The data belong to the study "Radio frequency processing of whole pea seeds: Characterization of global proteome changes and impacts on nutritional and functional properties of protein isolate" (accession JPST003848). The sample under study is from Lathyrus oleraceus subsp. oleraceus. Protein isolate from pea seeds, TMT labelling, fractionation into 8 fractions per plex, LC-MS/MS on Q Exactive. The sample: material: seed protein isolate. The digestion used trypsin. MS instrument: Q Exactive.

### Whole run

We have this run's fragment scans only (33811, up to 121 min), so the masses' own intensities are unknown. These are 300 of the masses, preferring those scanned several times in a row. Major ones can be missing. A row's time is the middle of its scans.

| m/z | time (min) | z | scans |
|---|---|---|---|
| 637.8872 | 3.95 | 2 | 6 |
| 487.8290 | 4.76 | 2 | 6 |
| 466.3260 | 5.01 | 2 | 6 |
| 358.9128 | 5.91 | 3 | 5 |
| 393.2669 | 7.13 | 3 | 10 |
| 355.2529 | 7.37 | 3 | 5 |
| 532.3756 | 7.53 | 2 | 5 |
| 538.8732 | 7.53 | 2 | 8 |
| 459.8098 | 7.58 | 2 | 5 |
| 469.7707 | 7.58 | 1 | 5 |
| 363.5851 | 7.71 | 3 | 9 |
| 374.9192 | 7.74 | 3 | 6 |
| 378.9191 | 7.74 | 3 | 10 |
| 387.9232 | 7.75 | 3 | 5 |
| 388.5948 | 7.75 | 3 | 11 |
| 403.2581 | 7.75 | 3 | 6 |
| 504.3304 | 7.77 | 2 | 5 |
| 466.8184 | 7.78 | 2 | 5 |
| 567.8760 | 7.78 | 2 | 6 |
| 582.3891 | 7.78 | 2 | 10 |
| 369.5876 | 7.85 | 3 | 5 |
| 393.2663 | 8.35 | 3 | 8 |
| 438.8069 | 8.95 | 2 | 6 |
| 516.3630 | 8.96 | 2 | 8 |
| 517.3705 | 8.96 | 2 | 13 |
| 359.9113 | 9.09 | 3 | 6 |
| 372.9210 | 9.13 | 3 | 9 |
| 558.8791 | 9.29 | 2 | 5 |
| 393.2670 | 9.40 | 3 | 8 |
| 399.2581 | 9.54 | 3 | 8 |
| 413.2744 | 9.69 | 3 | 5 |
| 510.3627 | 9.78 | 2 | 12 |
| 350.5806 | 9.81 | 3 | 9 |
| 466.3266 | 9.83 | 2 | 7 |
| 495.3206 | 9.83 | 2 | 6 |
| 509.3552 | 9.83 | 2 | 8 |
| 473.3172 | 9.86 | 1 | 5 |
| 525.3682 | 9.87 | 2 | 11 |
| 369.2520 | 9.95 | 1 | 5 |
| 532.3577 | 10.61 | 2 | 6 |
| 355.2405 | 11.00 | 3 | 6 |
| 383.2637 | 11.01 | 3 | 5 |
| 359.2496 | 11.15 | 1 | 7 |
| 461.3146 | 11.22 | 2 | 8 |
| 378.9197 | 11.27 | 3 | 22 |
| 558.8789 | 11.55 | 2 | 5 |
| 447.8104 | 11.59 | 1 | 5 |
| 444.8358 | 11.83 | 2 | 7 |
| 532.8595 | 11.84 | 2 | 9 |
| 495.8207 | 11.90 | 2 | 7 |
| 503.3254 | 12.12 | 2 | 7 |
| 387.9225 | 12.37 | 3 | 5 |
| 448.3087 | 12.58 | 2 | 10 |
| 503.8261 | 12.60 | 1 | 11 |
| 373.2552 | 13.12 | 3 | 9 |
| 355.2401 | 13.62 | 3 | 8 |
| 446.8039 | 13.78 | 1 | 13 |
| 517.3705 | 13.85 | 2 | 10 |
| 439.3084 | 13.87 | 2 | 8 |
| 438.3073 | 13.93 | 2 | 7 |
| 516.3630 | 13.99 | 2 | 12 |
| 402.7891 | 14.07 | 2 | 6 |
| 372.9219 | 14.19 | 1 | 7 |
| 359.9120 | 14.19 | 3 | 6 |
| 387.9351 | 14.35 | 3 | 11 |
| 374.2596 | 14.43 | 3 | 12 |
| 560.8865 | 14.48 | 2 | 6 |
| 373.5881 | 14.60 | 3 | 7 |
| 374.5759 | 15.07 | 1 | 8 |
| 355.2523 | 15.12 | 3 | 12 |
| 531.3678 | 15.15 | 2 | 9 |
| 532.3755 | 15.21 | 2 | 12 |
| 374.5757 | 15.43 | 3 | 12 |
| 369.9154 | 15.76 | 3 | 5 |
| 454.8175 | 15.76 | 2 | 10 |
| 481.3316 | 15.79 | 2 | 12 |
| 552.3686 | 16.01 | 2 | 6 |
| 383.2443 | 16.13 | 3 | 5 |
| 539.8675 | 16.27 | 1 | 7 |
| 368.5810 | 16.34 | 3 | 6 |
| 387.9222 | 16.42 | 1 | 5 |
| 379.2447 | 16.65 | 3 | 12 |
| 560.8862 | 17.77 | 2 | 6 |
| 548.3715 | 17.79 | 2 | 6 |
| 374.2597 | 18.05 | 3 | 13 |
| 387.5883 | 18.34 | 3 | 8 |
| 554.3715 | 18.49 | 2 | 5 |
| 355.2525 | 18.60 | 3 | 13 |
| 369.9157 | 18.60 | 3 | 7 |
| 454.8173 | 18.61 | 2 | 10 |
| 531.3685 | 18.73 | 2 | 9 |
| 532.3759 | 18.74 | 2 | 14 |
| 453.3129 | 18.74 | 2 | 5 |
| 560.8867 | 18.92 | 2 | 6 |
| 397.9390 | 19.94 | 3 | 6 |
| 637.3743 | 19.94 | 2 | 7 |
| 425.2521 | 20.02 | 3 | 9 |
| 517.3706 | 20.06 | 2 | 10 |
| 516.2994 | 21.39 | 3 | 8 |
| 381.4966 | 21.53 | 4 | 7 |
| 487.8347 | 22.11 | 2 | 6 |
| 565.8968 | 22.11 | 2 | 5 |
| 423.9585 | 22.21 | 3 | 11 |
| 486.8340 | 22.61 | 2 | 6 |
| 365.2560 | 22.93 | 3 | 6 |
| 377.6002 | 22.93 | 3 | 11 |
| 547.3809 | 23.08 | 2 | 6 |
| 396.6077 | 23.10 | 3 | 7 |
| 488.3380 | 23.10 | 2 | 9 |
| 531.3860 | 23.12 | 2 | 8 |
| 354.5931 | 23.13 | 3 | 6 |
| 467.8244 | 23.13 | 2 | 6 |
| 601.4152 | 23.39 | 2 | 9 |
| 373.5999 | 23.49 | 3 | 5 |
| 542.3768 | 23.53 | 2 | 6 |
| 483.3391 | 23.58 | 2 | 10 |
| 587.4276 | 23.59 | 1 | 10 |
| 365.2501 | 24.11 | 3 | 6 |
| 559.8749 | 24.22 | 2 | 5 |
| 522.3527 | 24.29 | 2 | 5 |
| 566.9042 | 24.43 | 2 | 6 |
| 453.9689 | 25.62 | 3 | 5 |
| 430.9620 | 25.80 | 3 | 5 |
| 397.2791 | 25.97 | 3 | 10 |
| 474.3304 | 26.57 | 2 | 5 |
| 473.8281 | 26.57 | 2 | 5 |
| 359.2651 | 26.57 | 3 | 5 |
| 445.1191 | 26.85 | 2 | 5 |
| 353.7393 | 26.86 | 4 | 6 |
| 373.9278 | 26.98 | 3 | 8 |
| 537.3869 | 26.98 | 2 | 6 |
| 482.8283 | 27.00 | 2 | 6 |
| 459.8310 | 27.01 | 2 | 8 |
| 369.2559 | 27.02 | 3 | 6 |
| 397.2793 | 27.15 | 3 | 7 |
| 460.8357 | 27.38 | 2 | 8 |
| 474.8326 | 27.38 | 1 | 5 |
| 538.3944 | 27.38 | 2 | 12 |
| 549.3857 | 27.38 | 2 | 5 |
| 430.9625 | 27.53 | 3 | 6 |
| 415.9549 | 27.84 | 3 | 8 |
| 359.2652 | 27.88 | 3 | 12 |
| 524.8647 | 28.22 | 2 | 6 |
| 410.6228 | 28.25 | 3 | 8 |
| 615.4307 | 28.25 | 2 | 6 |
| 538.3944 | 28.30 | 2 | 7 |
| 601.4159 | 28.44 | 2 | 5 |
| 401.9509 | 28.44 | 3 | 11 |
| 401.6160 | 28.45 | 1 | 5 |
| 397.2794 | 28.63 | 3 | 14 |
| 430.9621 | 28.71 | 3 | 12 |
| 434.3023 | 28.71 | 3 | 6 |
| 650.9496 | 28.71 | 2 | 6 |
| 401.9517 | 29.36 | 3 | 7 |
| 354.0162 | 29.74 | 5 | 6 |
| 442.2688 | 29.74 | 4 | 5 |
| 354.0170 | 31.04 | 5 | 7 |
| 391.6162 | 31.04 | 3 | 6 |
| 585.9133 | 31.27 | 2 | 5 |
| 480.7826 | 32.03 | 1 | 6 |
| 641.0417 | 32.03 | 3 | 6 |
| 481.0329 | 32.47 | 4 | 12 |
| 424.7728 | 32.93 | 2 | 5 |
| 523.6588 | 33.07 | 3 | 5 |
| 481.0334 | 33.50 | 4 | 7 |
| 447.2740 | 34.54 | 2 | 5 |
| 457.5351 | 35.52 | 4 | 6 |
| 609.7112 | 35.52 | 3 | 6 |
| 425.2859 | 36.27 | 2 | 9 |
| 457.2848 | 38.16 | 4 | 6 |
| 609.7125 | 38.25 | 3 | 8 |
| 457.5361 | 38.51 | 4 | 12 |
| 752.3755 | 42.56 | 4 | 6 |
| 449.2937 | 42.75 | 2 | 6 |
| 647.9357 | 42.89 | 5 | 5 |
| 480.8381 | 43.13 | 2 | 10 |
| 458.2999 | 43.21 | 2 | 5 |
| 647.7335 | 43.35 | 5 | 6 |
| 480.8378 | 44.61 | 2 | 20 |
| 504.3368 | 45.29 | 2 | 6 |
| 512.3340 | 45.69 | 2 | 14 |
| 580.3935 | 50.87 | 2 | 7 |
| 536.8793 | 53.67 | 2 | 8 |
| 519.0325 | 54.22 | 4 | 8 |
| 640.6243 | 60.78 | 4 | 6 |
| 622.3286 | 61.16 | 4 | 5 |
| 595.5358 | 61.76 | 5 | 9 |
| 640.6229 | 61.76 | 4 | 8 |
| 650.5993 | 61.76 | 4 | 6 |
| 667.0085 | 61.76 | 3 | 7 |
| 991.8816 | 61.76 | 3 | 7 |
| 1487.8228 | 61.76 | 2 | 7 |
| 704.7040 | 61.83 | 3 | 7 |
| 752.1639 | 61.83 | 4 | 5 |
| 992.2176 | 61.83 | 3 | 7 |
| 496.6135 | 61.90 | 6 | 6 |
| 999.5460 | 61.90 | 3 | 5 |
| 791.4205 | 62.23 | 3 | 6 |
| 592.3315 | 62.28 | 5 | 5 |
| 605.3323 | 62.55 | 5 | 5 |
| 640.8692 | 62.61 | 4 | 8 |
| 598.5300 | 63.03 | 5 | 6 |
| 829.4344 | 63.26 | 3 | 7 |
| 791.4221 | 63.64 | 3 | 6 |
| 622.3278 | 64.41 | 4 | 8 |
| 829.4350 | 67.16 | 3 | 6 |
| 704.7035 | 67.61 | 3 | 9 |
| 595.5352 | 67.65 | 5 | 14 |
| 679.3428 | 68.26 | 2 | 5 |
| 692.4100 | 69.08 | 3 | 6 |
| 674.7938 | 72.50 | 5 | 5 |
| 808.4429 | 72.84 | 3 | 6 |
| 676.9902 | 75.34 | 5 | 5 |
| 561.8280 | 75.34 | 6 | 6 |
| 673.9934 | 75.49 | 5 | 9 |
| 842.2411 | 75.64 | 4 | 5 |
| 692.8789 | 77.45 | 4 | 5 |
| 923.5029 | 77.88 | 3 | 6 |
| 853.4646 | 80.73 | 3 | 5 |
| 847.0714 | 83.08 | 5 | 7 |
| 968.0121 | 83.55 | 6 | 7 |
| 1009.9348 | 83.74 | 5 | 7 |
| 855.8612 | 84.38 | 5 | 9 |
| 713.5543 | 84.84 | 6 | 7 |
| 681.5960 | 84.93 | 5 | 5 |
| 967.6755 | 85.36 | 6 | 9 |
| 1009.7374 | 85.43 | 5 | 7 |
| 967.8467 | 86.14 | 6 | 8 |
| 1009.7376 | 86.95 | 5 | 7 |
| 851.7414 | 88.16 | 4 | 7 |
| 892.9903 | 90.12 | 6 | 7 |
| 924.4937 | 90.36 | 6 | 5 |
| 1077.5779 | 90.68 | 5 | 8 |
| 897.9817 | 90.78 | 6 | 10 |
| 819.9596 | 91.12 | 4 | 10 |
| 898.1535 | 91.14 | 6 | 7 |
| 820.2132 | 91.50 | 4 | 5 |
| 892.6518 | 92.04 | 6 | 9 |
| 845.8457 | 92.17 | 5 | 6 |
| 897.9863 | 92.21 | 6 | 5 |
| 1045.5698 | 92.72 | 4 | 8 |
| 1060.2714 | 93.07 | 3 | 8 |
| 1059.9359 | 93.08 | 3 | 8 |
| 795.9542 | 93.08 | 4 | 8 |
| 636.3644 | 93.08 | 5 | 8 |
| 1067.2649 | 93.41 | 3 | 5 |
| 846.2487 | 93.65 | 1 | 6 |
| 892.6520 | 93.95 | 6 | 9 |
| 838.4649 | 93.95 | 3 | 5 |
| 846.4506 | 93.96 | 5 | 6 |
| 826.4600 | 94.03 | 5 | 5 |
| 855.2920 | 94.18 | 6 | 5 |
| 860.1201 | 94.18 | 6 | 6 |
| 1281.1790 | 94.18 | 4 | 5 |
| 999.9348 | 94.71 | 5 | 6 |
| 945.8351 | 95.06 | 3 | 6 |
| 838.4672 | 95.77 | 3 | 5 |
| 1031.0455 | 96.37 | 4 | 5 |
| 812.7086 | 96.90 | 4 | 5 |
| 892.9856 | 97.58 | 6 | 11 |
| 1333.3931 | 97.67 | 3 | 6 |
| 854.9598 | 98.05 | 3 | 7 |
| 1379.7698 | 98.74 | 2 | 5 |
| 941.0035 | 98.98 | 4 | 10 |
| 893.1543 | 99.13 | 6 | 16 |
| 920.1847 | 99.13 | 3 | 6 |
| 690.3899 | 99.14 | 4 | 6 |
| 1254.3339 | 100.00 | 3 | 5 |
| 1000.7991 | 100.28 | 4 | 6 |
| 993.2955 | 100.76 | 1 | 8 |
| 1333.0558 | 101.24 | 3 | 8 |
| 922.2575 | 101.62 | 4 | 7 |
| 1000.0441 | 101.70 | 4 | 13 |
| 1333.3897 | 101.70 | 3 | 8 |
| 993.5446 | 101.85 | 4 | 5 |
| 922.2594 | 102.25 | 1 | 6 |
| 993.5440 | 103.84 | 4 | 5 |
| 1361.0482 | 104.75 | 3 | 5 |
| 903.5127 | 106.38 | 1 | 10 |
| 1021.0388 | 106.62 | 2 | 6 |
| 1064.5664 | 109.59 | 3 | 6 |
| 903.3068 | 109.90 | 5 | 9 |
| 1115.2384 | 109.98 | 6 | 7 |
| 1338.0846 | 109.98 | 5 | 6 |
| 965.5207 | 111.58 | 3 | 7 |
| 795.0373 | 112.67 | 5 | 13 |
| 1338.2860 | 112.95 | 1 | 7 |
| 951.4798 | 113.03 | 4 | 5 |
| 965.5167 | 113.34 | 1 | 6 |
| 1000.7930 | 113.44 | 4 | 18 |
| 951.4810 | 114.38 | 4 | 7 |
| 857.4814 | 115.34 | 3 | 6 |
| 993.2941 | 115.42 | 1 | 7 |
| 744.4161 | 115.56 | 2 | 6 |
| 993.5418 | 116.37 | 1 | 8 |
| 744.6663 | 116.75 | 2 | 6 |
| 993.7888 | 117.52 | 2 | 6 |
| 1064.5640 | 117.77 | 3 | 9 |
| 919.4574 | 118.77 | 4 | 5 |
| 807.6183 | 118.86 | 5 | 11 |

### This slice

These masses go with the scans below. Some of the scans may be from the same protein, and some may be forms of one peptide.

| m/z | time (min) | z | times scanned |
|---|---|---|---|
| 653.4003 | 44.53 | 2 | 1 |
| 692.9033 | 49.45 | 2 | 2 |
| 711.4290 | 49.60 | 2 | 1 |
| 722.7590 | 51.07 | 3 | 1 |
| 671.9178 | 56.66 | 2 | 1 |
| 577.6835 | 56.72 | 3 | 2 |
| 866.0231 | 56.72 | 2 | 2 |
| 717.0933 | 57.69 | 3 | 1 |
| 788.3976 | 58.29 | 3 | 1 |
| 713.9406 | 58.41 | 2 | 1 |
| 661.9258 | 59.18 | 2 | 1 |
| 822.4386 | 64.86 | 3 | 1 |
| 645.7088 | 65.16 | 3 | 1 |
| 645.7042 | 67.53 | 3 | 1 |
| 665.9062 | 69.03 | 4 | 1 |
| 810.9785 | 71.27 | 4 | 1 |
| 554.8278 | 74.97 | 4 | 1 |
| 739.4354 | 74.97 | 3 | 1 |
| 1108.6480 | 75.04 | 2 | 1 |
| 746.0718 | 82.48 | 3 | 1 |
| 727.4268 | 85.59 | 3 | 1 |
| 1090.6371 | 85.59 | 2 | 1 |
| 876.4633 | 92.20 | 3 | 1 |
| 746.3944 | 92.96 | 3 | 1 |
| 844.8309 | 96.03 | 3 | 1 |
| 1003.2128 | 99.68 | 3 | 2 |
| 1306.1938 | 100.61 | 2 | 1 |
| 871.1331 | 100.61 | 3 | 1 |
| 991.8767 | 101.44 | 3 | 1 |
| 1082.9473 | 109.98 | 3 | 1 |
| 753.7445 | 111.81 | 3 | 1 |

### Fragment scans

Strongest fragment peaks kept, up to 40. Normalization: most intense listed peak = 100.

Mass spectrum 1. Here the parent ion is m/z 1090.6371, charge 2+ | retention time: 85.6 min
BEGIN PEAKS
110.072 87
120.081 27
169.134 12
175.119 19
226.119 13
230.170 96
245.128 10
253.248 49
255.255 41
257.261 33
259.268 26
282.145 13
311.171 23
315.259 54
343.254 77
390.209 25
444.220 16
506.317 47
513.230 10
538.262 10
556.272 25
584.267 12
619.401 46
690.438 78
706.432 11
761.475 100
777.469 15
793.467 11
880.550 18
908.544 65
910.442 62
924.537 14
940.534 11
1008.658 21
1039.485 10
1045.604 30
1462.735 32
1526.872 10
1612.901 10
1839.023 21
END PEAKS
Assignment: [TMT6plex]-LPQSPQEYPILGLNLLR
Conf.: fairly confident
Runners-up: -
Protein: 26S proteasome non-ATPase regulatory subunit 8 A (KIW84_060552, A0A9D5A2Z4)
Interpreted peaks: 175.119 = y1, 230.170 = tag ion, 315.259 = a1, 343.254 = b1, 1008.658 = y9, 1612.901 = y14

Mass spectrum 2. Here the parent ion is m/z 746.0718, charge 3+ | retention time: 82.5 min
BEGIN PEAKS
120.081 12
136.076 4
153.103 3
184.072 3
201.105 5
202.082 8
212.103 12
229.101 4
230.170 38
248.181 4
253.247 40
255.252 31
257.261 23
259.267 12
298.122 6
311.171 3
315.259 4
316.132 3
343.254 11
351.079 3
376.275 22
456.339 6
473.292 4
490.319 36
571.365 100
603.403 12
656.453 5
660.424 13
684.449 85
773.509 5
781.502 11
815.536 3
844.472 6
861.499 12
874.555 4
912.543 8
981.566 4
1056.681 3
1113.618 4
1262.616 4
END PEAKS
Assignment: [+229.1629]-LIDIPMSNC[+45.9877]INSGINK[+229.1629]
Conf.: fairly confident
Runners-up: -
Protein: Glucose-1-phosphate adenylyltransferase (agpl1, Q43819)
Interpreted peaks: 184.072 = internal-SN-H2O, 201.105 = internal-PM-CO, 202.082 = internal-SN, 229.101 = internal-PM, 230.170 = tag ion, 298.122 = internal-PMS-H2O, 315.259 = a1, 316.132 = internal-PMS, 343.254 = b1, 351.079 = internal-SNC[+45.9877], 376.275 = y1, 456.339 = b2, 473.292 = y2-NH3, 490.319 = y2, 571.365 = b3, 603.403 = y3, 656.453 = a4, 660.424 = y4, 684.449 = b4, 781.502 = b5, 844.472 = y6-NH3, 861.499 = y6, 912.543 = b6, 981.566 = b7-H2O, 1113.618 = b8, 1262.616 = b9

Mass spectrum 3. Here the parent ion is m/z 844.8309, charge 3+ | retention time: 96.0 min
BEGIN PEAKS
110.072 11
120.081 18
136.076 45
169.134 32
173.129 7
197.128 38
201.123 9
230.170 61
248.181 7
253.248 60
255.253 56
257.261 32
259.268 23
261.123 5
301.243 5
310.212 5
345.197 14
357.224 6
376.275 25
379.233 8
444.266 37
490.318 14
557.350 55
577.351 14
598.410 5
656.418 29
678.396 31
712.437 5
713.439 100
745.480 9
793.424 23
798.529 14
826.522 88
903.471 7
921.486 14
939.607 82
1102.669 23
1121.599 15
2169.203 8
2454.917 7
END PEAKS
Assignment: [TMT6plex]-DVIVGLLYPVISLQDTSNK[TMT6plex]
Conf.: confident
Runners-up: -
Protein: Proteasome activator subunit 4 (KIW84_054632, A0A9D4WVV0)
Interpreted peaks: 136.076 = immonium Y, 169.134 = internal-PV-CO, 173.129 = internal-IS-CO, 197.128 = internal-PV, 201.123 = internal-IS, 230.170 = tag ion, 261.123 = internal-YP, 310.212 = internal-PVI, 345.197 = b1, 376.275 = y1, 444.266 = b2, 490.318 = y2, 557.350 = b3, 577.351 = y3, 656.418 = b4, 678.396 = y4, 713.439 = b5, 793.424 = y5, 798.529 = a6, 826.522 = b6, 903.471 = y6-H2O, 921.486 = y6, 939.607 = b7, 1102.669 = b8, 1121.599 = y8

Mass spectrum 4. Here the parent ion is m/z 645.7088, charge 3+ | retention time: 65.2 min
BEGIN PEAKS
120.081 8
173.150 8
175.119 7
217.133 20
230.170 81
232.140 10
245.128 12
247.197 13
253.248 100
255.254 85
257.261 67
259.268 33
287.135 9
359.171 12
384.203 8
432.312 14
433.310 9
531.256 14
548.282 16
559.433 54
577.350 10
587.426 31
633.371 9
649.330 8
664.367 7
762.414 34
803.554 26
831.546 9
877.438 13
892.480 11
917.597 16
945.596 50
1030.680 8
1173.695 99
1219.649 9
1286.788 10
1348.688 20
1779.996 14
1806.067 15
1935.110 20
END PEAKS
Assignment: [TMT6plex]-K[TMT6plex]PFNIDLTPFRE
Conf.: confident
Runners-up: -
Protein: 2-dehydro-3-deoxyphosphooctonate aldolase (KDSA, O50044)
Interpreted peaks: 120.081 = immonium F, 217.133 = internal-PF-CO, 230.170 = tag ion, 245.128 = internal-PF, 287.135 = y2-NH3, 359.171 = internal-PFN, 531.256 = y4-NH3, 548.282 = y4, 559.433 = a1, 587.426 = b1, 649.330 = y5, 762.414 = y6, 803.554 = a3, 831.546 = b3, 877.438 = y7, 917.597 = a4, 945.596 = b4, 1173.695 = b6, 1286.788 = b7, 1348.688 = y11, 1935.110 = precursor

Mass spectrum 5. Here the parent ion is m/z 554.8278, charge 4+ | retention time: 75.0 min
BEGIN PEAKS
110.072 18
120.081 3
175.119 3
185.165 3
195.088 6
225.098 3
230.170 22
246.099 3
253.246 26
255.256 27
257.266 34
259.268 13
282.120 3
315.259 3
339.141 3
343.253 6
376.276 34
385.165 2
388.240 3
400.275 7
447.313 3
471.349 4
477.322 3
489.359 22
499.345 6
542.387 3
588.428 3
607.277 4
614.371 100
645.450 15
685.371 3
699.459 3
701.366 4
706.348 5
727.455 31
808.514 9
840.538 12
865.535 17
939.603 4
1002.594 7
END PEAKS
Assignment: [TMT6plex]-LGVDILVMGSHGYGVIK[TMT6plex]
Conf.: confident
Runners-up: -
Protein: UspA domain-containing protein (KIW84_064127, A0A9D4WD51)
Interpreted peaks: 110.072 = immonium H, 195.088 = internal-HG, 225.098 = internal-SH, 230.170 = tag ion, 282.120 = internal-GSH, 315.259 = a1, 339.141 = internal-GSHG, 343.253 = b1, 376.276 = y1, 400.275 = b2, 471.349 = a3, 489.359 = y2, 499.345 = b3, 588.428 = y3, 614.371 = b4, 645.450 = y4, 699.459 = a5, 727.455 = b5, 808.514 = y5, 840.538 = b6, 865.535 = y6, 939.603 = b7, 1002.594 = y7

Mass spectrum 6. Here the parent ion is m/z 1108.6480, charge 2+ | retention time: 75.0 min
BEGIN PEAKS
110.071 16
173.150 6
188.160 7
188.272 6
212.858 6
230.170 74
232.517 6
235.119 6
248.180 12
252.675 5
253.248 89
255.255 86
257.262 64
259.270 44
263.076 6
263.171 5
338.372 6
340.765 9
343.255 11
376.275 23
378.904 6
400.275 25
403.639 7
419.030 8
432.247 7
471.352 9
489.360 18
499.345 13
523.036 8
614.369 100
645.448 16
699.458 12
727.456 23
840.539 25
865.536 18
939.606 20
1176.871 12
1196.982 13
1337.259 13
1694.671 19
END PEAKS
Same neutral mass as scan 5, in a different charge state and at about the same time. Recurring here: that scan's b4, b5, b6, b7, y1, y2, y4 and y6.
Assignment: [TMT6plex]-LGVDILVMGSHGYGVIK[TMT6plex]
Conf.: confident
Runners-up: -
Protein: UspA domain-containing protein (KIW84_064127, A0A9D4WD51)
Interpreted peaks: 110.071 = immonium H, 230.170 = tag ion, 343.255 = b1, 376.275 = y1, 400.275 = b2, 471.352 = a3, 489.360 = y2, 499.345 = b3, 614.369 = b4, 645.448 = y4, 699.458 = a5, 727.456 = b5, 840.539 = b6, 865.536 = y6, 939.606 = b7

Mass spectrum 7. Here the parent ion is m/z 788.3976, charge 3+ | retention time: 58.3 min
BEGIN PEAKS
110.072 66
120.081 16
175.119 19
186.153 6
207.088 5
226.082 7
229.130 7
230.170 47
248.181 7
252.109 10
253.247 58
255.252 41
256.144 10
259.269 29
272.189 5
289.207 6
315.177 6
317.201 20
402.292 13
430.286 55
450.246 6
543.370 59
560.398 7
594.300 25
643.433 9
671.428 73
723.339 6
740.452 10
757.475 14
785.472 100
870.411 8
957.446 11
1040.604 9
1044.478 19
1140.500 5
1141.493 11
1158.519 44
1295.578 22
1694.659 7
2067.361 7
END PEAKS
Assignment: [TMT6plex]-SLLQNPWHNSSFEGSGFAR
Conf.: confident
Runners-up: -
Protein: Proteasome activator subunit 4 (KIW84_054632, A0A9D4WVV0)
Interpreted peaks: 110.072 = immonium H, 120.081 = immonium F, 175.119 = y1, 229.130 = y2-NH3, 230.170 = tag ion, 252.109 = internal-HN, 289.207 = a1, 317.201 = b1, 402.292 = a2, 430.286 = b2, 450.246 = y4, 543.370 = b3, 594.300 = y6, 643.433 = a4, 671.428 = b4, 723.339 = y7, 757.475 = a5, 785.472 = b5, 870.411 = y8, 957.446 = y9, 1044.478 = y10, 1140.500 = y11-H2O, 1141.493 = y11-NH3, 1158.519 = y11, 1295.578 = y12

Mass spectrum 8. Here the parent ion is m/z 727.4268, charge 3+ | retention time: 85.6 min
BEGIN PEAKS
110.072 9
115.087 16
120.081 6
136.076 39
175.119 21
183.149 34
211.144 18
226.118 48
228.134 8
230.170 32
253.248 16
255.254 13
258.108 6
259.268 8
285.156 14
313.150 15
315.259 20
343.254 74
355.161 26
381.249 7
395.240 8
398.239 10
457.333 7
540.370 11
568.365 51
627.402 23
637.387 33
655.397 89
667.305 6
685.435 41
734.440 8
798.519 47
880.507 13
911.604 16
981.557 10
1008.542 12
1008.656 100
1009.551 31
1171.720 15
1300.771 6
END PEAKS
Same neutral mass as scan 1, at another charge and at about the same time. The peaks in common include that scan's b1, y1 and y9.
Assignment: [TMT6plex]-LPQSPQEYPILGLNLLR
Conf.: confident
Runners-up: -
Protein: 26S proteasome non-ATPase regulatory subunit 8 A (KIW84_060552, A0A9D5A2Z4)
Interpreted peaks: 136.076 = immonium Y, 175.119 = y1, 183.149 = internal-PI-CO, 211.144 = internal-PI, 226.118 = internal-PQ, 228.134 = internal-LN, 230.170 = tag ion, 258.108 = internal-QE, 285.156 = internal-GLN, 313.150 = internal-PQS, 315.259 = a1, 343.254 = b1, 355.161 = internal-PQE, 381.249 = internal-PILG, 398.239 = internal-LGLN, 540.370 = a3, 568.365 = b3, 627.402 = a4, 637.387 = b4-H2O, 655.397 = b4, 667.305 = internal-PQSPQE, 685.435 = y6, 734.440 = b5-H2O, 798.519 = y7, 880.507 = b6, 911.604 = y8, 981.557 = a7, 1008.656 = y9, 1009.551 = b7, 1171.720 = y10, 1300.771 = y11

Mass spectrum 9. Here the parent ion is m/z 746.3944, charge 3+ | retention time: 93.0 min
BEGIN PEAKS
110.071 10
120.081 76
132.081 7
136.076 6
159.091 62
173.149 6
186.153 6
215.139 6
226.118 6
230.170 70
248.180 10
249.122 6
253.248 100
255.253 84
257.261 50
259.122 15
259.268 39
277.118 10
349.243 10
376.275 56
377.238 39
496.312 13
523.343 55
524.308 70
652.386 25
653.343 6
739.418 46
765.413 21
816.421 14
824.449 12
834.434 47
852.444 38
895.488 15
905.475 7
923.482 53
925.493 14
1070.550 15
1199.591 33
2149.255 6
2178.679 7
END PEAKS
Assignment: [TMT6plex]-FFPSGSAFEIWSEFK[TMT6plex]
Conf.: confident
Runners-up: -
Protein: Proteasome activator subunit 4 (KIW84_054632, A0A9D4WVV0)
Interpreted peaks: 120.081 = immonium F, 159.091 = immonium W, 230.170 = tag ion, 249.122 = internal-FE-CO, 277.118 = internal-FE, 349.243 = a1, 376.275 = y1, 377.238 = b1, 496.312 = a2, 523.343 = y2, 524.308 = b2, 652.386 = y3, 739.418 = y4, 765.413 = b5, 824.449 = a6, 834.434 = b6-H2O, 852.444 = b6, 895.488 = a7, 905.475 = b7-H2O, 923.482 = b7, 925.493 = y5, 1070.550 = b8, 1199.591 = b9

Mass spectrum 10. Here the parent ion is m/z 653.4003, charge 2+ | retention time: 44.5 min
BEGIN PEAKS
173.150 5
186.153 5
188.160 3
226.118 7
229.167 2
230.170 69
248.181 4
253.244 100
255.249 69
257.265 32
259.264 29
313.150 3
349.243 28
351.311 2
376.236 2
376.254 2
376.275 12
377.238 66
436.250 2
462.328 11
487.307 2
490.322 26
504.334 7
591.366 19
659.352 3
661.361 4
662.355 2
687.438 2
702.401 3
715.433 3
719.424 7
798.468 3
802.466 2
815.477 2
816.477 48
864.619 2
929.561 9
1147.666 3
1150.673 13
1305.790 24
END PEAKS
Assignment: unknown

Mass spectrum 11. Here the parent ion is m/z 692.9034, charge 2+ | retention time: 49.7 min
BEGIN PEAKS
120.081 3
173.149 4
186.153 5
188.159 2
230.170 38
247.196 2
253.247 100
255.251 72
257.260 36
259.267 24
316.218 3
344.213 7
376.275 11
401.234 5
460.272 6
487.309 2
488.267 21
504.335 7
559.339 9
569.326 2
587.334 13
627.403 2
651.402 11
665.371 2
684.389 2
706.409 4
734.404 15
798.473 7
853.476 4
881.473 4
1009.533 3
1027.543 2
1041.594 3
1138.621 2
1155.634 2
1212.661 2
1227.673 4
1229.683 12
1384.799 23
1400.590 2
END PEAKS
Assignment: [TMT6plex]-NGSVFFQK[TMT6plex]
Conf.: confident
Runners-up: -
Protein: 26S proteasome non-ATPase regulatory subunit 8 A (KIW84_060552, A0A9D5A2Z4)
Interpreted peaks: 120.081 = immonium F, 230.170 = tag ion, 316.218 = a1, 344.213 = b1, 376.275 = y1, 401.234 = b2, 460.272 = a3, 487.309 = y2-NH3, 488.267 = b3, 504.335 = y2, 559.339 = a4, 569.326 = b4-H2O, 587.334 = b4, 651.402 = y3, 684.389 = precursor-NH3++, 706.409 = a5, 734.404 = b5, 798.473 = y4, 853.476 = a6, 881.473 = b6, 1009.533 = b7, 1041.594 = y7, 1384.799 = precursor

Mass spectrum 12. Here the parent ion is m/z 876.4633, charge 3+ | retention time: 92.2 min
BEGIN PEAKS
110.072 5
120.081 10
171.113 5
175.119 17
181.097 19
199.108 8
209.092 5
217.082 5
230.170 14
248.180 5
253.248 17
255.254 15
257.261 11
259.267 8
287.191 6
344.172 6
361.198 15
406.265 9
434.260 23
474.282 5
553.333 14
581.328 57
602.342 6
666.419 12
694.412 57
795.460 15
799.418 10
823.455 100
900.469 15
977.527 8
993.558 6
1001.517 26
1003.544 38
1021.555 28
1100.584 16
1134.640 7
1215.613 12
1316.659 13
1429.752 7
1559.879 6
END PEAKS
Assignment: [TMT6plex]-GFFIEPTIITDVTTNM[Oxidation]QIWR
Conf.: confident
Runners-up: -
Protein: Aminoaldehyde dehydrogenase 2, peroxisomal (AMADH2, Q93YB2)
Interpreted peaks: 120.081 = immonium F, 171.113 = internal-PT-CO, 175.119 = y1, 181.097 = internal-PT-H2O, 199.108 = internal-PT, 217.082 = internal-TD, 230.170 = tag ion, 287.191 = b1, 344.172 = y2-NH3, 361.198 = y2, 406.265 = a2, 434.260 = b2, 474.282 = y3, 553.333 = a3, 581.328 = b3, 602.342 = y4, 666.419 = a4, 694.412 = b4, 795.460 = a5, 799.418 = y6-CH4SO, 823.455 = b5, 900.469 = y7-CH4SO, 993.558 = a7, 1001.517 = y8-CH4SO, 1003.544 = b7-H2O, 1021.555 = b7, 1100.584 = y9-CH4SO, 1134.640 = b8, 1215.613 = y10-CH4SO, 1316.659 = y11-CH4SO, 1429.752 = y12-CH4SO

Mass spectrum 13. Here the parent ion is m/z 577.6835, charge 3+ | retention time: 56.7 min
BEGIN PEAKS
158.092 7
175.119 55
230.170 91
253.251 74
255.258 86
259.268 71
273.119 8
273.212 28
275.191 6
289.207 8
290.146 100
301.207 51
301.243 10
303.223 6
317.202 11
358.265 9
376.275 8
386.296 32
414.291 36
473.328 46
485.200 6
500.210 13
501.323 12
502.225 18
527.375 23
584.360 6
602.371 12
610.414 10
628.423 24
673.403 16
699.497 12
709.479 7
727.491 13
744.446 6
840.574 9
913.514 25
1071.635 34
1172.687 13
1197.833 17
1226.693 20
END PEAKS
Assignment: [TMT6plex]-SAITAASNLSIPK[TMT6plex]
Conf.: fairly confident
Runners-up: -
Protein: Ubiquitin-like protease family profile domain-containing protein (KIW84_076033, A0A9D5A0D6)
Interpreted peaks: 230.170 = tag ion, 289.207 = a1, 317.202 = b1, 358.265 = y1-H2O, 376.275 = y1, 473.328 = y2, 501.323 = b3, 584.360 = b4-H2O, 602.371 = b4, 673.403 = b5, 744.446 = b6

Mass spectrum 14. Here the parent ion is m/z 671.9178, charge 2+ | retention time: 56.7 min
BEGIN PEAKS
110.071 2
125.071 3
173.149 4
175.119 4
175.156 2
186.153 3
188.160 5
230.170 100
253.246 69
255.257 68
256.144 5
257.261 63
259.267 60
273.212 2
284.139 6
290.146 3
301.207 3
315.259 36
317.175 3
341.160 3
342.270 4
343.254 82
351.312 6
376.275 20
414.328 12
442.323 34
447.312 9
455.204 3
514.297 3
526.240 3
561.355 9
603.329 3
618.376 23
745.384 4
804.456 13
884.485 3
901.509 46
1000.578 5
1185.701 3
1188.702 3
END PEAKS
Assignment: [TMT6plex]-LVPWGNAK[TMT6plex]
Conf.: confident
Runners-up: -
Protein: Gamma-interferon-inducible lysosomal thiol reductase (KIW84_054389, A0A9D4WSX6)
Interpreted peaks: 230.170 = tag ion, 315.259 = a1, 341.160 = internal-PWG, 343.254 = b1, 376.275 = y1, 414.328 = a2, 442.323 = b2, 447.312 = y2, 455.204 = internal-PWGN, 526.240 = internal-PWGNA, 561.355 = y3, 618.376 = y4, 804.456 = y5, 884.485 = y6-NH3, 901.509 = y6, 1000.578 = y7

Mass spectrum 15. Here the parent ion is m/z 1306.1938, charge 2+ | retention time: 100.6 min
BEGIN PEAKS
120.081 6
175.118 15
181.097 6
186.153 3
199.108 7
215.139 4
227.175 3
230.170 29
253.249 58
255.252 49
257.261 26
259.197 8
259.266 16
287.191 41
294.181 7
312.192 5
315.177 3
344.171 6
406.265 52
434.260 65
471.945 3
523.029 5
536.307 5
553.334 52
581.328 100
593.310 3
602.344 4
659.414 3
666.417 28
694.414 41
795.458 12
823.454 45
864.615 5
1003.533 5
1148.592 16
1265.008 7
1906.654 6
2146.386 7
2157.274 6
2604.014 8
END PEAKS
Compared with scan 12, the neutral mass is about 16.00 Da lighter. Shared peaks include scan 12's b1, b2, b3, b4, b5, y1 and y4.
Assignment: [TMT6plex]-GFFIEPTIITDVTTNMQIWR
Conf.: fairly confident
Runners-up: -
Protein: Aminoaldehyde dehydrogenase 2, peroxisomal (AMADH2, Q93YB2)
Interpreted peaks: 120.081 = immonium F, 175.118 = y1, 181.097 = internal-PT-H2O, 199.108 = internal-PT, 215.139 = internal-TI, 227.175 = internal-II, 230.170 = tag ion, 259.197 = a1, 287.191 = b1, 294.181 = internal-PTI-H2O, 312.192 = internal-PTI, 344.171 = y2-NH3, 406.265 = a2, 434.260 = b2, 553.334 = a3, 581.328 = b3, 602.344 = y4, 666.417 = a4, 694.414 = b4, 795.458 = a5, 823.454 = b5, 1148.592 = y9

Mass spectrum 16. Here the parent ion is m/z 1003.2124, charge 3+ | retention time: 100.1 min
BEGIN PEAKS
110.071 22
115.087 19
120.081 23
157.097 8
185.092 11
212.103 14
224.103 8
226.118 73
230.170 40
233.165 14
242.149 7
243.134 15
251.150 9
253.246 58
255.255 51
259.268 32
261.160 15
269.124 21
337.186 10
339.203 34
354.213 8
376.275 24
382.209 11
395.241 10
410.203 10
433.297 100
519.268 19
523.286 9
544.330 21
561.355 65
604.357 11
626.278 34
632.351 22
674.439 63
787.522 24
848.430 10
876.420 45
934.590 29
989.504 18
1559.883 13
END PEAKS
Assignment: none found

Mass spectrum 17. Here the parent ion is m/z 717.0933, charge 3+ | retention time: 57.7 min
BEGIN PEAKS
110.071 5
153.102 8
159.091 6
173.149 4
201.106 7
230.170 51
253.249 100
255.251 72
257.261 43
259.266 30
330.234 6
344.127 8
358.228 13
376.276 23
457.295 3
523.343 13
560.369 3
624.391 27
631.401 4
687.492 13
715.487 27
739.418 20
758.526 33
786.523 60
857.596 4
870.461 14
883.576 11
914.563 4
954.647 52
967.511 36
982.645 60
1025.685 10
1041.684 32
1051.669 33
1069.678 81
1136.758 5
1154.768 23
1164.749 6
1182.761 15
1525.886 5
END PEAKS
Assignment: [TMT6plex]-QK[TMT6plex]APVSLPMDTFK[TMT6plex]
Conf.: confident
Runners-up: -
Protein: Aminoaldehyde dehydrogenase 2, peroxisomal (AMADH2, Q93YB2)
Interpreted peaks: 230.170 = tag ion, 330.234 = a1, 344.127 = internal-PMD, 358.228 = b1, 376.276 = y1, 523.343 = y2, 624.391 = y3, 631.401 = b8-H2O++, 687.492 = a2, 715.487 = b2, 739.418 = y4, 758.526 = a3, 786.523 = b3, 870.461 = y5, 883.576 = b4, 954.647 = a5, 967.511 = y6, 982.645 = b5, 1041.684 = a6, 1051.669 = b6-H2O, 1069.678 = b6, 1154.768 = a7, 1164.749 = b7-H2O, 1182.761 = b7, 1525.886 = b10

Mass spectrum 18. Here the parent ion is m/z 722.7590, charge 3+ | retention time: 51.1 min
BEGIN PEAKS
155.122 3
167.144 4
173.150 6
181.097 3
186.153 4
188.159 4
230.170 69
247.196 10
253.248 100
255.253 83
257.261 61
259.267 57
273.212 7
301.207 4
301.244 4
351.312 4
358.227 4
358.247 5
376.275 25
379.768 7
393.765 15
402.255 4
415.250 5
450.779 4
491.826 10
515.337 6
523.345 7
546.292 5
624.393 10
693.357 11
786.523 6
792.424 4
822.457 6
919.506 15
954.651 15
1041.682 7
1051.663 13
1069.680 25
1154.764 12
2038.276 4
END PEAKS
Assignment: [TMT6plex]-QK[TMT6plex]APVSLPM[Oxidation]DTFK[TMT6plex] via the M+1 peak
Conf.: fairly confident
Runners-up: [TMT6plex]-QK[TMT6plex]APVSLP[Oxidation]MDTFK[TMT6plex] via the M+1 peak, doubtful
Localization is not certain.
Protein: Aminoaldehyde dehydrogenase 2, peroxisomal (AMADH2, Q93YB2)
Interpreted peaks for the first candidate: 230.170 = tag ion, 358.227 = b1, 358.247 = b2++, 376.275 = y1, 393.765 = b3++, 491.826 = b5++, 523.345 = y2, 624.393 = y3, 786.523 = b3, 822.457 = y5-CH4SO, 919.506 = y6-CH4SO, 1041.682 = a6, 1051.663 = b6-H2O, 1069.680 = b6

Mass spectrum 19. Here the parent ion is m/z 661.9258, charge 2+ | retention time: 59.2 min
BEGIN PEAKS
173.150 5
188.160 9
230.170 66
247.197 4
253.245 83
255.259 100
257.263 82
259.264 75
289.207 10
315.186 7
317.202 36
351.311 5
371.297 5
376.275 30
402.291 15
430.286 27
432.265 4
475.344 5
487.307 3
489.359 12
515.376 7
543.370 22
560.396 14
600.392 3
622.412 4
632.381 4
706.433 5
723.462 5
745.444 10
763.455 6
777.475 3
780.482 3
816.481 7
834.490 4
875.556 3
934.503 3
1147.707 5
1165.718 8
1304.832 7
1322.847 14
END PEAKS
Assignment: [TMT6plex]-GSLLSFLK[TMT6plex]
Conf.: leaning
Runners-up: [TMT6plex]-LSLFGSLK[TMT6plex], doubtful
More than one sequence is compatible with the scan.
Protein: Nardilysin-like (KIW84_054281, A0A9D4WSP5), if the peptide is right
Interpreted peaks for the first candidate: 230.170 = tag ion, 376.275 = y1, 487.307 = b3, 489.359 = y2, 600.392 = b4, 706.433 = y4-NH3, 723.462 = y4, 816.481 = b6-H2O, 834.490 = b6, 1322.847 = precursor

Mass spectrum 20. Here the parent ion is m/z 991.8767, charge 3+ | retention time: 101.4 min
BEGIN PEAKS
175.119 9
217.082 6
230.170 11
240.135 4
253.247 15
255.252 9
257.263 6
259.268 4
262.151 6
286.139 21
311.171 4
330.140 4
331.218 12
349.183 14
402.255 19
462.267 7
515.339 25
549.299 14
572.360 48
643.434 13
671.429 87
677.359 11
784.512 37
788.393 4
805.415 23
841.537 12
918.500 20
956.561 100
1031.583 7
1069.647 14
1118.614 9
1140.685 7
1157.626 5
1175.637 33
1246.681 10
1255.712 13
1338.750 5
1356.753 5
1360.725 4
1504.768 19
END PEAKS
Assignment: [TMT6plex]-TAIGVLGDLADTLGSNAGSLIQQSLSSR
Conf.: confident
Runners-up: -
Protein: Importin subunit beta-1 (KIW84_052354, A0A9D5AHA8)
Interpreted peaks: 175.119 = y1, 217.082 = internal-DT, 230.170 = tag ion, 262.151 = y2, 286.139 = internal-LGD, 330.140 = internal-GSNA, 331.218 = b1, 349.183 = y3, 402.255 = b2, 462.267 = y4, 515.339 = b3, 549.299 = y5, 572.360 = b4, 643.434 = a5, 671.429 = b5, 677.359 = y6, 784.512 = b6, 788.393 = y7-NH3, 805.415 = y7, 841.537 = b7, 918.500 = y8, 956.561 = b8, 1031.583 = y9, 1069.647 = b9, 1118.614 = y10, 1140.685 = b10, 1157.626 = y11-H2O, 1175.637 = y11, 1246.681 = y12, 1255.712 = b11, 1338.750 = b12-H2O, 1356.753 = b12, 1360.725 = y13, 1504.768 = y15

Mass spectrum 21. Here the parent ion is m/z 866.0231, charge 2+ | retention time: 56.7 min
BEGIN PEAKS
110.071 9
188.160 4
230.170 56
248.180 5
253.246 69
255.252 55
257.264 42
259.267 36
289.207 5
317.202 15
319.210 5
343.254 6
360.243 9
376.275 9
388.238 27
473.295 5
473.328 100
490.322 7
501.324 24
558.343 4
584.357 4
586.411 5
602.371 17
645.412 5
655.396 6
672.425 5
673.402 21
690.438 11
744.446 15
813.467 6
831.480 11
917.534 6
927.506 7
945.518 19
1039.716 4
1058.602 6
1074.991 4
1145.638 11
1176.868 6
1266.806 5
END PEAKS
The same neutral mass as scan 13, in a different charge state and at about the same time. The peaks in common include that scan's b1, b3, b4, b5, b6, y1 and y2.
Assignment: [TMT6plex]-SAITAASNLSIPK[TMT6plex]
Conf.: confident
Runners-up: -
Protein: Ubiquitin-like protease family profile domain-containing protein (KIW84_076033, A0A9D5A0D6)
Interpreted peaks: 230.170 = tag ion, 289.207 = a1, 317.202 = b1, 360.243 = a2, 376.275 = y1, 388.238 = b2, 473.328 = y2, 501.324 = b3, 584.357 = b4-H2O, 586.411 = y3, 602.371 = b4, 645.412 = a5, 655.396 = b5-H2O, 673.402 = b5, 744.446 = b6, 813.467 = b7-H2O, 831.480 = b7, 927.506 = b8-H2O, 945.518 = b8, 1058.602 = b9, 1145.638 = b10

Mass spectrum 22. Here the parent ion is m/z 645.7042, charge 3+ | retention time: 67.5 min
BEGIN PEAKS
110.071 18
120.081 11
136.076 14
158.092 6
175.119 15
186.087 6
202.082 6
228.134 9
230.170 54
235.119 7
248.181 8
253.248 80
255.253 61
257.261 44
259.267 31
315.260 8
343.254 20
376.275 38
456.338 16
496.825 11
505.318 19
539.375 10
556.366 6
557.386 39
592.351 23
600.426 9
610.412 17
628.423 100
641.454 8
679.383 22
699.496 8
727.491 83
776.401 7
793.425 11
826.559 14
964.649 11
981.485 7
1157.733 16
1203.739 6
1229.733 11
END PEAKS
Assignment: [TMT6plex]-ILTAVVQGMNSSEK[TMT6plex]
Conf.: confident
Runners-up: -
Protein: Importin subunit beta-1 (KIW84_052354, A0A9D5AHA8)
Interpreted peaks: 158.092 = internal-QG-CO, 186.087 = internal-QG, 202.082 = internal-NS, 228.134 = internal-VQ, 230.170 = tag ion, 315.260 = a1, 343.254 = b1, 376.275 = y1, 456.338 = b2, 505.318 = y2, 539.375 = b3-H2O, 557.386 = b3, 592.351 = y3, 600.426 = a4, 610.412 = b4-H2O, 628.423 = b4, 679.383 = y4, 699.496 = a5, 727.491 = b5, 776.401 = y5-NH3, 793.425 = y5, 826.559 = b6, 981.485 = y7

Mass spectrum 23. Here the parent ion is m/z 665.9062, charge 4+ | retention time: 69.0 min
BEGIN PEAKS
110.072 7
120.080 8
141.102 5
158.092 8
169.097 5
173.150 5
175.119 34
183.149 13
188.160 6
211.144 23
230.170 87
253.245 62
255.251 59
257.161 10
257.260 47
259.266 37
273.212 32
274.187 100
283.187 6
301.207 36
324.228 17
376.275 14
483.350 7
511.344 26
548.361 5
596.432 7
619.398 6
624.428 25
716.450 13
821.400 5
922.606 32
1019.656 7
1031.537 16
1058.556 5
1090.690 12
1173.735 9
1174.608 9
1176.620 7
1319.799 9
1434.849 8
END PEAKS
Assignment: [TMT6plex]-RIPVINPATQNIIGDIPAATK[TMT6plex]
Conf.: fairly confident
Runners-up: -
Protein: Aminoaldehyde dehydrogenase 2, peroxisomal (AMADH2, Q93YB2)
Interpreted peaks: 230.170 = tag ion, 376.275 = y1, 548.361 = y3, 619.398 = y4, 716.450 = y5, 922.606 = b6, 1019.656 = b7, 1090.690 = b8, 1173.735 = b9-H2O, 1319.799 = b10

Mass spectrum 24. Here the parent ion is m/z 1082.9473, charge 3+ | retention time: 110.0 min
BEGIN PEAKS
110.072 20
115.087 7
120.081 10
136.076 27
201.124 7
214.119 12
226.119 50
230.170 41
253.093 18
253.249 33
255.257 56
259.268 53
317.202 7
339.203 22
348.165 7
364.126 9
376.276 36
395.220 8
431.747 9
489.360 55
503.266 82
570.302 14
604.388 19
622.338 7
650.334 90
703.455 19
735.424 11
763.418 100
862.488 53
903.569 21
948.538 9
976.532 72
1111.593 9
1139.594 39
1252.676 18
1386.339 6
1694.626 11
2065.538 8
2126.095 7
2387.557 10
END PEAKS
Assignment: [TMT6plex]-SADFIVNYLPQIFQHDLLSIVDLK[TMT6plex]
Conf.: confident
Runners-up: -
Protein: Gamma-interferon-inducible lysosomal thiol reductase (KIW84_054389, A0A9D4WSX6)
Interpreted peaks: 110.072 = immonium H, 120.081 = immonium F, 136.076 = immonium Y, 201.124 = internal-LS, 214.119 = internal-VN, 226.119 = internal-PQ, 230.170 = tag ion, 253.093 = internal-HD, 317.202 = b1, 339.203 = internal-LPQ, 376.276 = y1, 489.360 = y2, 503.266 = b3, 604.388 = y3, 622.338 = a4, 650.334 = b4, 703.455 = y4, 735.424 = a5, 763.418 = b5, 862.488 = b6, 903.569 = y6, 948.538 = a7, 976.532 = b7, 1111.593 = a8, 1139.594 = b8, 1252.676 = b9

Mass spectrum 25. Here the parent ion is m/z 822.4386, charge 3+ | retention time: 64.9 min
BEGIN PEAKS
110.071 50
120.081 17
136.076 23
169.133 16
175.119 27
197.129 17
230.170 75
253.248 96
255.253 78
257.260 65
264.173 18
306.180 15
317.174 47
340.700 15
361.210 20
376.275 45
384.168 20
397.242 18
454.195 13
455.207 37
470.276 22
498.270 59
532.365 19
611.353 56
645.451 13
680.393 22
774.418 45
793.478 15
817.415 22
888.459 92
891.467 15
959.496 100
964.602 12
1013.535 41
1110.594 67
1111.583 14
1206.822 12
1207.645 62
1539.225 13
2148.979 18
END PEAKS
Assignment: [TMT6plex]-MHLYNAWLPPPVAAQTAAER
Conf.: confident
Runners-up: -
Protein: Proteasome activator subunit 4 (KIW84_054632, A0A9D4WVV0)
Interpreted peaks: 110.071 = immonium H, 136.076 = immonium Y, 169.133 = internal-PV-CO, 175.119 = y1, 197.129 = internal-PV, 230.170 = tag ion, 306.180 = b3++, 361.210 = b1, 470.276 = a2, 498.270 = b2, 611.353 = b3, 774.418 = b4, 817.415 = y8, 888.459 = b5, 959.496 = b6, 1013.535 = y10, 1110.594 = y11, 1207.645 = y12

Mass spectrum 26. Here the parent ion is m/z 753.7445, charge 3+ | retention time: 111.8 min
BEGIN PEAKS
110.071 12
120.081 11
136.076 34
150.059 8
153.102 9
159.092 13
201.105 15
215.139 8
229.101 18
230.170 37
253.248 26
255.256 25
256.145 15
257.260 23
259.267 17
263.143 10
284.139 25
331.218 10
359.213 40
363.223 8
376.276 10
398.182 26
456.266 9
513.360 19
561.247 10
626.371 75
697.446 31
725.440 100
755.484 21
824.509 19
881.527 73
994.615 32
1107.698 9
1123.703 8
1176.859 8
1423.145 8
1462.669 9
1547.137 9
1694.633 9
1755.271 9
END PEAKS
Assignment: [TMT6plex]-EPIGVVGLITPWNYPMLM
Conf.: confident
Runners-up: -
Protein: Aminoaldehyde dehydrogenase 2, peroxisomal (AMADH2, Q93YB2)
Interpreted peaks: 136.076 = immonium Y, 150.059 = y1, 159.092 = immonium W, 201.105 = internal-PM-CO, 215.139 = internal-IT, 229.101 = internal-PM, 230.170 = tag ion, 256.145 = internal-PW-CO, 263.143 = y2, 284.139 = internal-PW, 331.218 = a1, 359.213 = b1, 398.182 = internal-PWN, 456.266 = b2, 561.247 = internal-PWNY, 626.371 = b4, 697.446 = a5, 725.440 = b5, 824.509 = b6, 881.527 = b7, 994.615 = b8, 1107.698 = b9

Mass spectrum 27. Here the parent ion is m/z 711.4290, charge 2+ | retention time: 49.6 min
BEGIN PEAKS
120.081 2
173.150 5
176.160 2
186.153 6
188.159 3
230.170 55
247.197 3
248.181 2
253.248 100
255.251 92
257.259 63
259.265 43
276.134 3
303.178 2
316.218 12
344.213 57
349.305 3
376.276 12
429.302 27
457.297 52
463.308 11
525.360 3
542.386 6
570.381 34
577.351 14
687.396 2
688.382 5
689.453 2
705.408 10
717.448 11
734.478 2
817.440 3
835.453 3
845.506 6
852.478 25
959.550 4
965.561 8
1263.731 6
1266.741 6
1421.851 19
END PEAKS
Assignment: [TMT6plex]-NLIFQNSK[TMT6plex]
Conf.: confident
Runners-up: -
Protein: UspA domain-containing protein (KIW84_064127, A0A9D4WD51)
Interpreted peaks: 120.081 = immonium F, 230.170 = tag ion, 276.134 = internal-FQ, 316.218 = a1, 344.213 = b1, 376.276 = y1, 429.302 = a2, 457.297 = b2, 463.308 = y2, 542.386 = a3, 570.381 = b3, 577.351 = y3, 687.396 = y4-H2O, 688.382 = y4-NH3, 689.453 = a4, 705.408 = y4, 717.448 = b4, 835.453 = y5-NH3, 845.506 = b5, 852.478 = y5, 959.550 = b6, 965.561 = y6, 1421.851 = precursor

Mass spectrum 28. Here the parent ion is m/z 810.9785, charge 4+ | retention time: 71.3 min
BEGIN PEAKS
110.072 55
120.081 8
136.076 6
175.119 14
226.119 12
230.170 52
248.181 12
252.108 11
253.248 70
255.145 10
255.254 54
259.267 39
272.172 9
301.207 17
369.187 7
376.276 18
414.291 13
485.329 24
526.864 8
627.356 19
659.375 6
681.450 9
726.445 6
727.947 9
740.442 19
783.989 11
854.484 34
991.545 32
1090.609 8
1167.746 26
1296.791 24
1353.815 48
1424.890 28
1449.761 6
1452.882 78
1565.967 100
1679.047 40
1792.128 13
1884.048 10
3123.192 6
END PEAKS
Assignment: [TMT6plex]-ALAPLK[TMT6plex]DEGVLIIGSGSAVHNLGAINPR
Conf.: confident
Runners-up: -
Protein: Extradiol ring-cleavage dioxygenase class III enzyme subunit B domain-containing protein (KIW84_013230, A0A9D5GXQ2)
Interpreted peaks: 110.072 = immonium H, 175.119 = y1, 230.170 = tag ion, 252.108 = internal-HN, 255.145 = y2-NH3, 272.172 = y2, 301.207 = b1, 369.187 = y3-NH3, 414.291 = b2, 485.329 = b3, 526.864 = b6++, 627.356 = y6, 740.442 = y7, 854.484 = y8, 991.545 = y9, 1090.609 = y10, 1167.746 = b7, 1296.791 = b8, 1353.815 = b9, 1424.890 = a10, 1449.761 = y15, 1452.882 = b10, 1565.967 = b11, 1679.047 = b12, 1792.128 = b13

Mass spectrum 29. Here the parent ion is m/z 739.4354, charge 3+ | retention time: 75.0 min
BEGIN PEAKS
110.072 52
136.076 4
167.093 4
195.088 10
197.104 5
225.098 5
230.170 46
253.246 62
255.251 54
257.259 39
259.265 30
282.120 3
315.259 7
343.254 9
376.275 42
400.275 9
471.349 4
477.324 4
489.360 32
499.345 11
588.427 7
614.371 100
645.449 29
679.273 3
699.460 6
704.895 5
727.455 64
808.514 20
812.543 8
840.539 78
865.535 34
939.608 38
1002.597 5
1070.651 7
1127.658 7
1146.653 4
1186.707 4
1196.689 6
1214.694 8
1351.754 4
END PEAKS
The same neutral mass as scan 5, in a different charge state and at about the same time. Shared peaks include that scan's b7, y1, y2, y3, y4, y5, y6 and y7.
Assignment: [TMT6plex]-LGVDILVMGSHGYGVIK[TMT6plex]
Conf.: confident
Runners-up: -
Protein: UspA domain-containing protein (KIW84_064127, A0A9D4WD51)
Interpreted peaks: 110.072 = immonium H, 136.076 = immonium Y, 167.093 = internal-HG-CO, 195.088 = internal-HG, 197.104 = internal-SH-CO, 225.098 = internal-SH, 230.170 = tag ion, 282.120 = internal-GSH, 315.259 = a1, 343.254 = b1, 376.275 = y1, 400.275 = b2, 471.349 = a3, 489.360 = y2, 499.345 = b3, 588.427 = y3, 614.371 = b4, 645.449 = y4, 699.460 = a5, 704.895 = b12++, 727.455 = b5, 808.514 = y5, 812.543 = a6, 840.539 = b6, 865.535 = y6, 939.608 = b7, 1002.597 = y7, 1070.651 = b8, 1146.653 = y9, 1186.707 = a10, 1196.689 = b10-H2O, 1214.694 = b10, 1351.754 = b11

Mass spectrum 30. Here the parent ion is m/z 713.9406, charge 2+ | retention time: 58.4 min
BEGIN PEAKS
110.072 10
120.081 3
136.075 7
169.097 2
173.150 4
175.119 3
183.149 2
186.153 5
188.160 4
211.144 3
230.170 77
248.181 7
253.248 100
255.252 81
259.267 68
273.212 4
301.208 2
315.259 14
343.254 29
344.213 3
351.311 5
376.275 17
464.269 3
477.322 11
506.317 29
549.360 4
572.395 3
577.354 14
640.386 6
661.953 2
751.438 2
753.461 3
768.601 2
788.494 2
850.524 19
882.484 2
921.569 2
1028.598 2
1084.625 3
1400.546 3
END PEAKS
Assignment: [TMT6plex]-LYAPLYTK[TMT6plex]
Conf.: confident
Runners-up: -
Protein: Nucleosome assembly protein 1 (KIW84_058051, A0A9D4X5C7)
Interpreted peaks: 136.075 = immonium Y, 230.170 = tag ion, 315.259 = a1, 343.254 = b1, 376.275 = y1, 477.322 = y2, 506.317 = b2, 549.360 = a3, 577.354 = b3, 640.386 = y3, 850.524 = y5, 1084.625 = y7

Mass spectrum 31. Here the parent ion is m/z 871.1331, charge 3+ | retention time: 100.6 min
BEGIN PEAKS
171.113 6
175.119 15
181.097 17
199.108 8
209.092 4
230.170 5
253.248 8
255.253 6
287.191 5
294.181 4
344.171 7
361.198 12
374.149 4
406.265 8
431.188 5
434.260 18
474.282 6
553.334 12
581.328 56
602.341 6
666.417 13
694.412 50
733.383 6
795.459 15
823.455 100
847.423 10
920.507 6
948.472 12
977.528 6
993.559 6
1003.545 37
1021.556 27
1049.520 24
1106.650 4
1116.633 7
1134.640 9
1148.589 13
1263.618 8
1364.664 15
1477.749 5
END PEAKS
The same neutral mass as scan 15, at another charge and at about the same time. Shared peaks include that scan's b1, b2, b3, b4, b5, y1, y4 and y9.
Assignment: [TMT6plex]-GFFIEPTIITDVTTNMQIWR
Conf.: confident
Runners-up: -
Protein: Aminoaldehyde dehydrogenase 2, peroxisomal (AMADH2, Q93YB2)
Interpreted peaks: 171.113 = internal-PT-CO, 175.119 = y1, 181.097 = internal-PT-H2O, 199.108 = internal-PT, 230.170 = tag ion, 287.191 = b1, 344.171 = y2-NH3, 361.198 = y2, 374.149 = internal-NMQ, 406.265 = a2, 434.260 = b2, 474.282 = y3, 553.334 = a3, 581.328 = b3, 602.341 = y4, 666.417 = a4, 694.412 = b4, 733.383 = y5, 795.459 = a5, 823.455 = b5, 847.423 = y6, 920.507 = b6, 948.472 = y7, 993.559 = a7, 1003.545 = b7-H2O, 1021.556 = b7, 1049.520 = y8, 1106.650 = a8, 1116.633 = b8-H2O, 1134.640 = b8, 1148.589 = y9, 1263.618 = y10, 1364.664 = y11, 1477.749 = y12

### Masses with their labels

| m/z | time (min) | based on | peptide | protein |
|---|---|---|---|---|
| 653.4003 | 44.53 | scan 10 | unknown | - |
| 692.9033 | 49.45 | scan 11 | [TMT6plex]-NGSVFFQK[TMT6plex] | 26S proteasome non-ATPase regulatory subunit 8 A (A0A9D5A2Z4) |
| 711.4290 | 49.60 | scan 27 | [TMT6plex]-NLIFQNSK[TMT6plex] | UspA domain-containing protein (A0A9D4WD51) |
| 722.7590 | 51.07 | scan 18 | [TMT6plex]-QK[TMT6plex]APVSLPM[Oxidation]DTFK[TMT6plex] via the M+1 peak (site uncertain) | AMADH2 |
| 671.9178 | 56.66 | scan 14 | [TMT6plex]-LVPWGNAK[TMT6plex] | Gamma-interferon-inducible lysosomal thiol reductase (A0A9D4WSX6) |
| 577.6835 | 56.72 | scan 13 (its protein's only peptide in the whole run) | [TMT6plex]-SAITAASNLSIPK[TMT6plex] | Ubiquitin-like protease family profile domain-containing protein (A0A9D5A0D6) (rests on one peptide) |
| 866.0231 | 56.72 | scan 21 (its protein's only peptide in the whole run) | [TMT6plex]-SAITAASNLSIPK[TMT6plex] | Ubiquitin-like protease family profile domain-containing protein (A0A9D5A0D6) (rests on one peptide) |
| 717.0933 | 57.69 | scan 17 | [TMT6plex]-QK[TMT6plex]APVSLPMDTFK[TMT6plex] | AMADH2 |
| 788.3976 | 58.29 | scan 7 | [TMT6plex]-SLLQNPWHNSSFEGSGFAR | Proteasome activator subunit 4 (A0A9D4WVV0) |
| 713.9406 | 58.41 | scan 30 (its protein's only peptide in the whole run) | [TMT6plex]-LYAPLYTK[TMT6plex] | Nucleosome assembly protein 1 (A0A9D4X5C7) (rests on one peptide) |
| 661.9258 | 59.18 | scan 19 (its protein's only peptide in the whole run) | [TMT6plex]-GSLLSFLK[TMT6plex] (uncertain) | Nardilysin-like (A0A9D4WSP5), if the peptide is right (rests on one peptide) |
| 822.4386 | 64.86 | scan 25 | [TMT6plex]-MHLYNAWLPPPVAAQTAAER | Proteasome activator subunit 4 (A0A9D4WVV0) |
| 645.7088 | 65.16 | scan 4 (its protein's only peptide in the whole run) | [TMT6plex]-K[TMT6plex]PFNIDLTPFRE | KDSA (rests on one peptide) |
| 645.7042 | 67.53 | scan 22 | [TMT6plex]-ILTAVVQGMNSSEK[TMT6plex] | Importin subunit beta-1 (A0A9D5AHA8) |
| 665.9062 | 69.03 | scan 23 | [TMT6plex]-RIPVINPATQNIIGDIPAATK[TMT6plex] | AMADH2 |
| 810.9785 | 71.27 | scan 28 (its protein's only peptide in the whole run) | [TMT6plex]-ALAPLK[TMT6plex]DEGVLIIGSGSAVHNLGAINPR | Extradiol ring-cleavage dioxygenase class III enzyme subunit B domain-containing protein (A0A9D5GXQ2) (rests on one peptide) |
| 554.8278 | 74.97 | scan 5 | [TMT6plex]-LGVDILVMGSHGYGVIK[TMT6plex] | UspA domain-containing protein (A0A9D4WD51) |
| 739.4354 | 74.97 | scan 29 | [TMT6plex]-LGVDILVMGSHGYGVIK[TMT6plex] | UspA domain-containing protein (A0A9D4WD51) |
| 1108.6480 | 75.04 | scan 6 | [TMT6plex]-LGVDILVMGSHGYGVIK[TMT6plex] | UspA domain-containing protein (A0A9D4WD51) |
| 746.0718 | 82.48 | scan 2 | [+229.1629]-LIDIPMSNC[+45.9877]INSGINK[+229.1629] | agpl1 |
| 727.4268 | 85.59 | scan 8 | [TMT6plex]-LPQSPQEYPILGLNLLR | 26S proteasome non-ATPase regulatory subunit 8 A (A0A9D5A2Z4) |
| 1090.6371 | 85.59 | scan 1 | [TMT6plex]-LPQSPQEYPILGLNLLR | 26S proteasome non-ATPase regulatory subunit 8 A (A0A9D5A2Z4) |
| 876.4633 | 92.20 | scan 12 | [TMT6plex]-GFFIEPTIITDVTTNM[Oxidation]QIWR | AMADH2 |
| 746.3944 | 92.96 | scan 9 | [TMT6plex]-FFPSGSAFEIWSEFK[TMT6plex] | Proteasome activator subunit 4 (A0A9D4WVV0) |
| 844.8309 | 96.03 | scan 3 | [TMT6plex]-DVIVGLLYPVISLQDTSNK[TMT6plex] | Proteasome activator subunit 4 (A0A9D4WVV0) |
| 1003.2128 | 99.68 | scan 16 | unknown | - |
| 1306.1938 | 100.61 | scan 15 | [TMT6plex]-GFFIEPTIITDVTTNMQIWR | AMADH2 |
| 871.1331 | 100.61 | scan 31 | [TMT6plex]-GFFIEPTIITDVTTNMQIWR | AMADH2 |
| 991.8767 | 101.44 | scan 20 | [TMT6plex]-TAIGVLGDLADTLGSNAGSLIQQSLSSR | Importin subunit beta-1 (A0A9D5AHA8) |
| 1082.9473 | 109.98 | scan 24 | [TMT6plex]-SADFIVNYLPQIFQHDLLSIVDLK[TMT6plex] | Gamma-interferon-inducible lysosomal thiol reductase (A0A9D4WSX6) |
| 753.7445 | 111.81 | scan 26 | [TMT6plex]-EPIGVVGLITPWNYPMLM | AMADH2 |

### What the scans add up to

- Scans 1, 8 and 11: 2 peptides of 26S proteasome non-ATPase regulatory subunit 8 A (KIW84_060552, A0A9D5A2Z4). These scans cover residues 99-115 and 230-237 of its 267 residues.
- Scans 3, 7, 9 and 25: 4 peptides of Proteasome activator subunit 4 (KIW84_054632, A0A9D4WVV0). These scans cover residues 1-20, 153-186 and 1580-1598 of its 1817 residues.
- Scans 5, 6, 27 and 29: 2 peptides of UspA domain-containing protein (KIW84_064127, A0A9D4WD51). These scans cover residues 31-38 and 116-132 of its 165 residues.
- Scans 12, 15, 17, 18, 23, 26 and 31: 4 peptides of Aminoaldehyde dehydrogenase 2, peroxisomal (AMADH2, Q93YB2). These scans cover residues 24-44, 132-144, 150-167 and 372-391 of its 503 residues.
- Scans 14 and 24: 2 peptides of Gamma-interferon-inducible lysosomal thiol reductase (KIW84_054389, A0A9D4WSX6). These scans cover residues 44-75 of its 257 residues.
- Scans 20 and 22: 2 peptides of Importin subunit beta-1 (KIW84_052354, A0A9D5AHA8). These scans cover residues 175-188 and 813-840 of its 871 residues.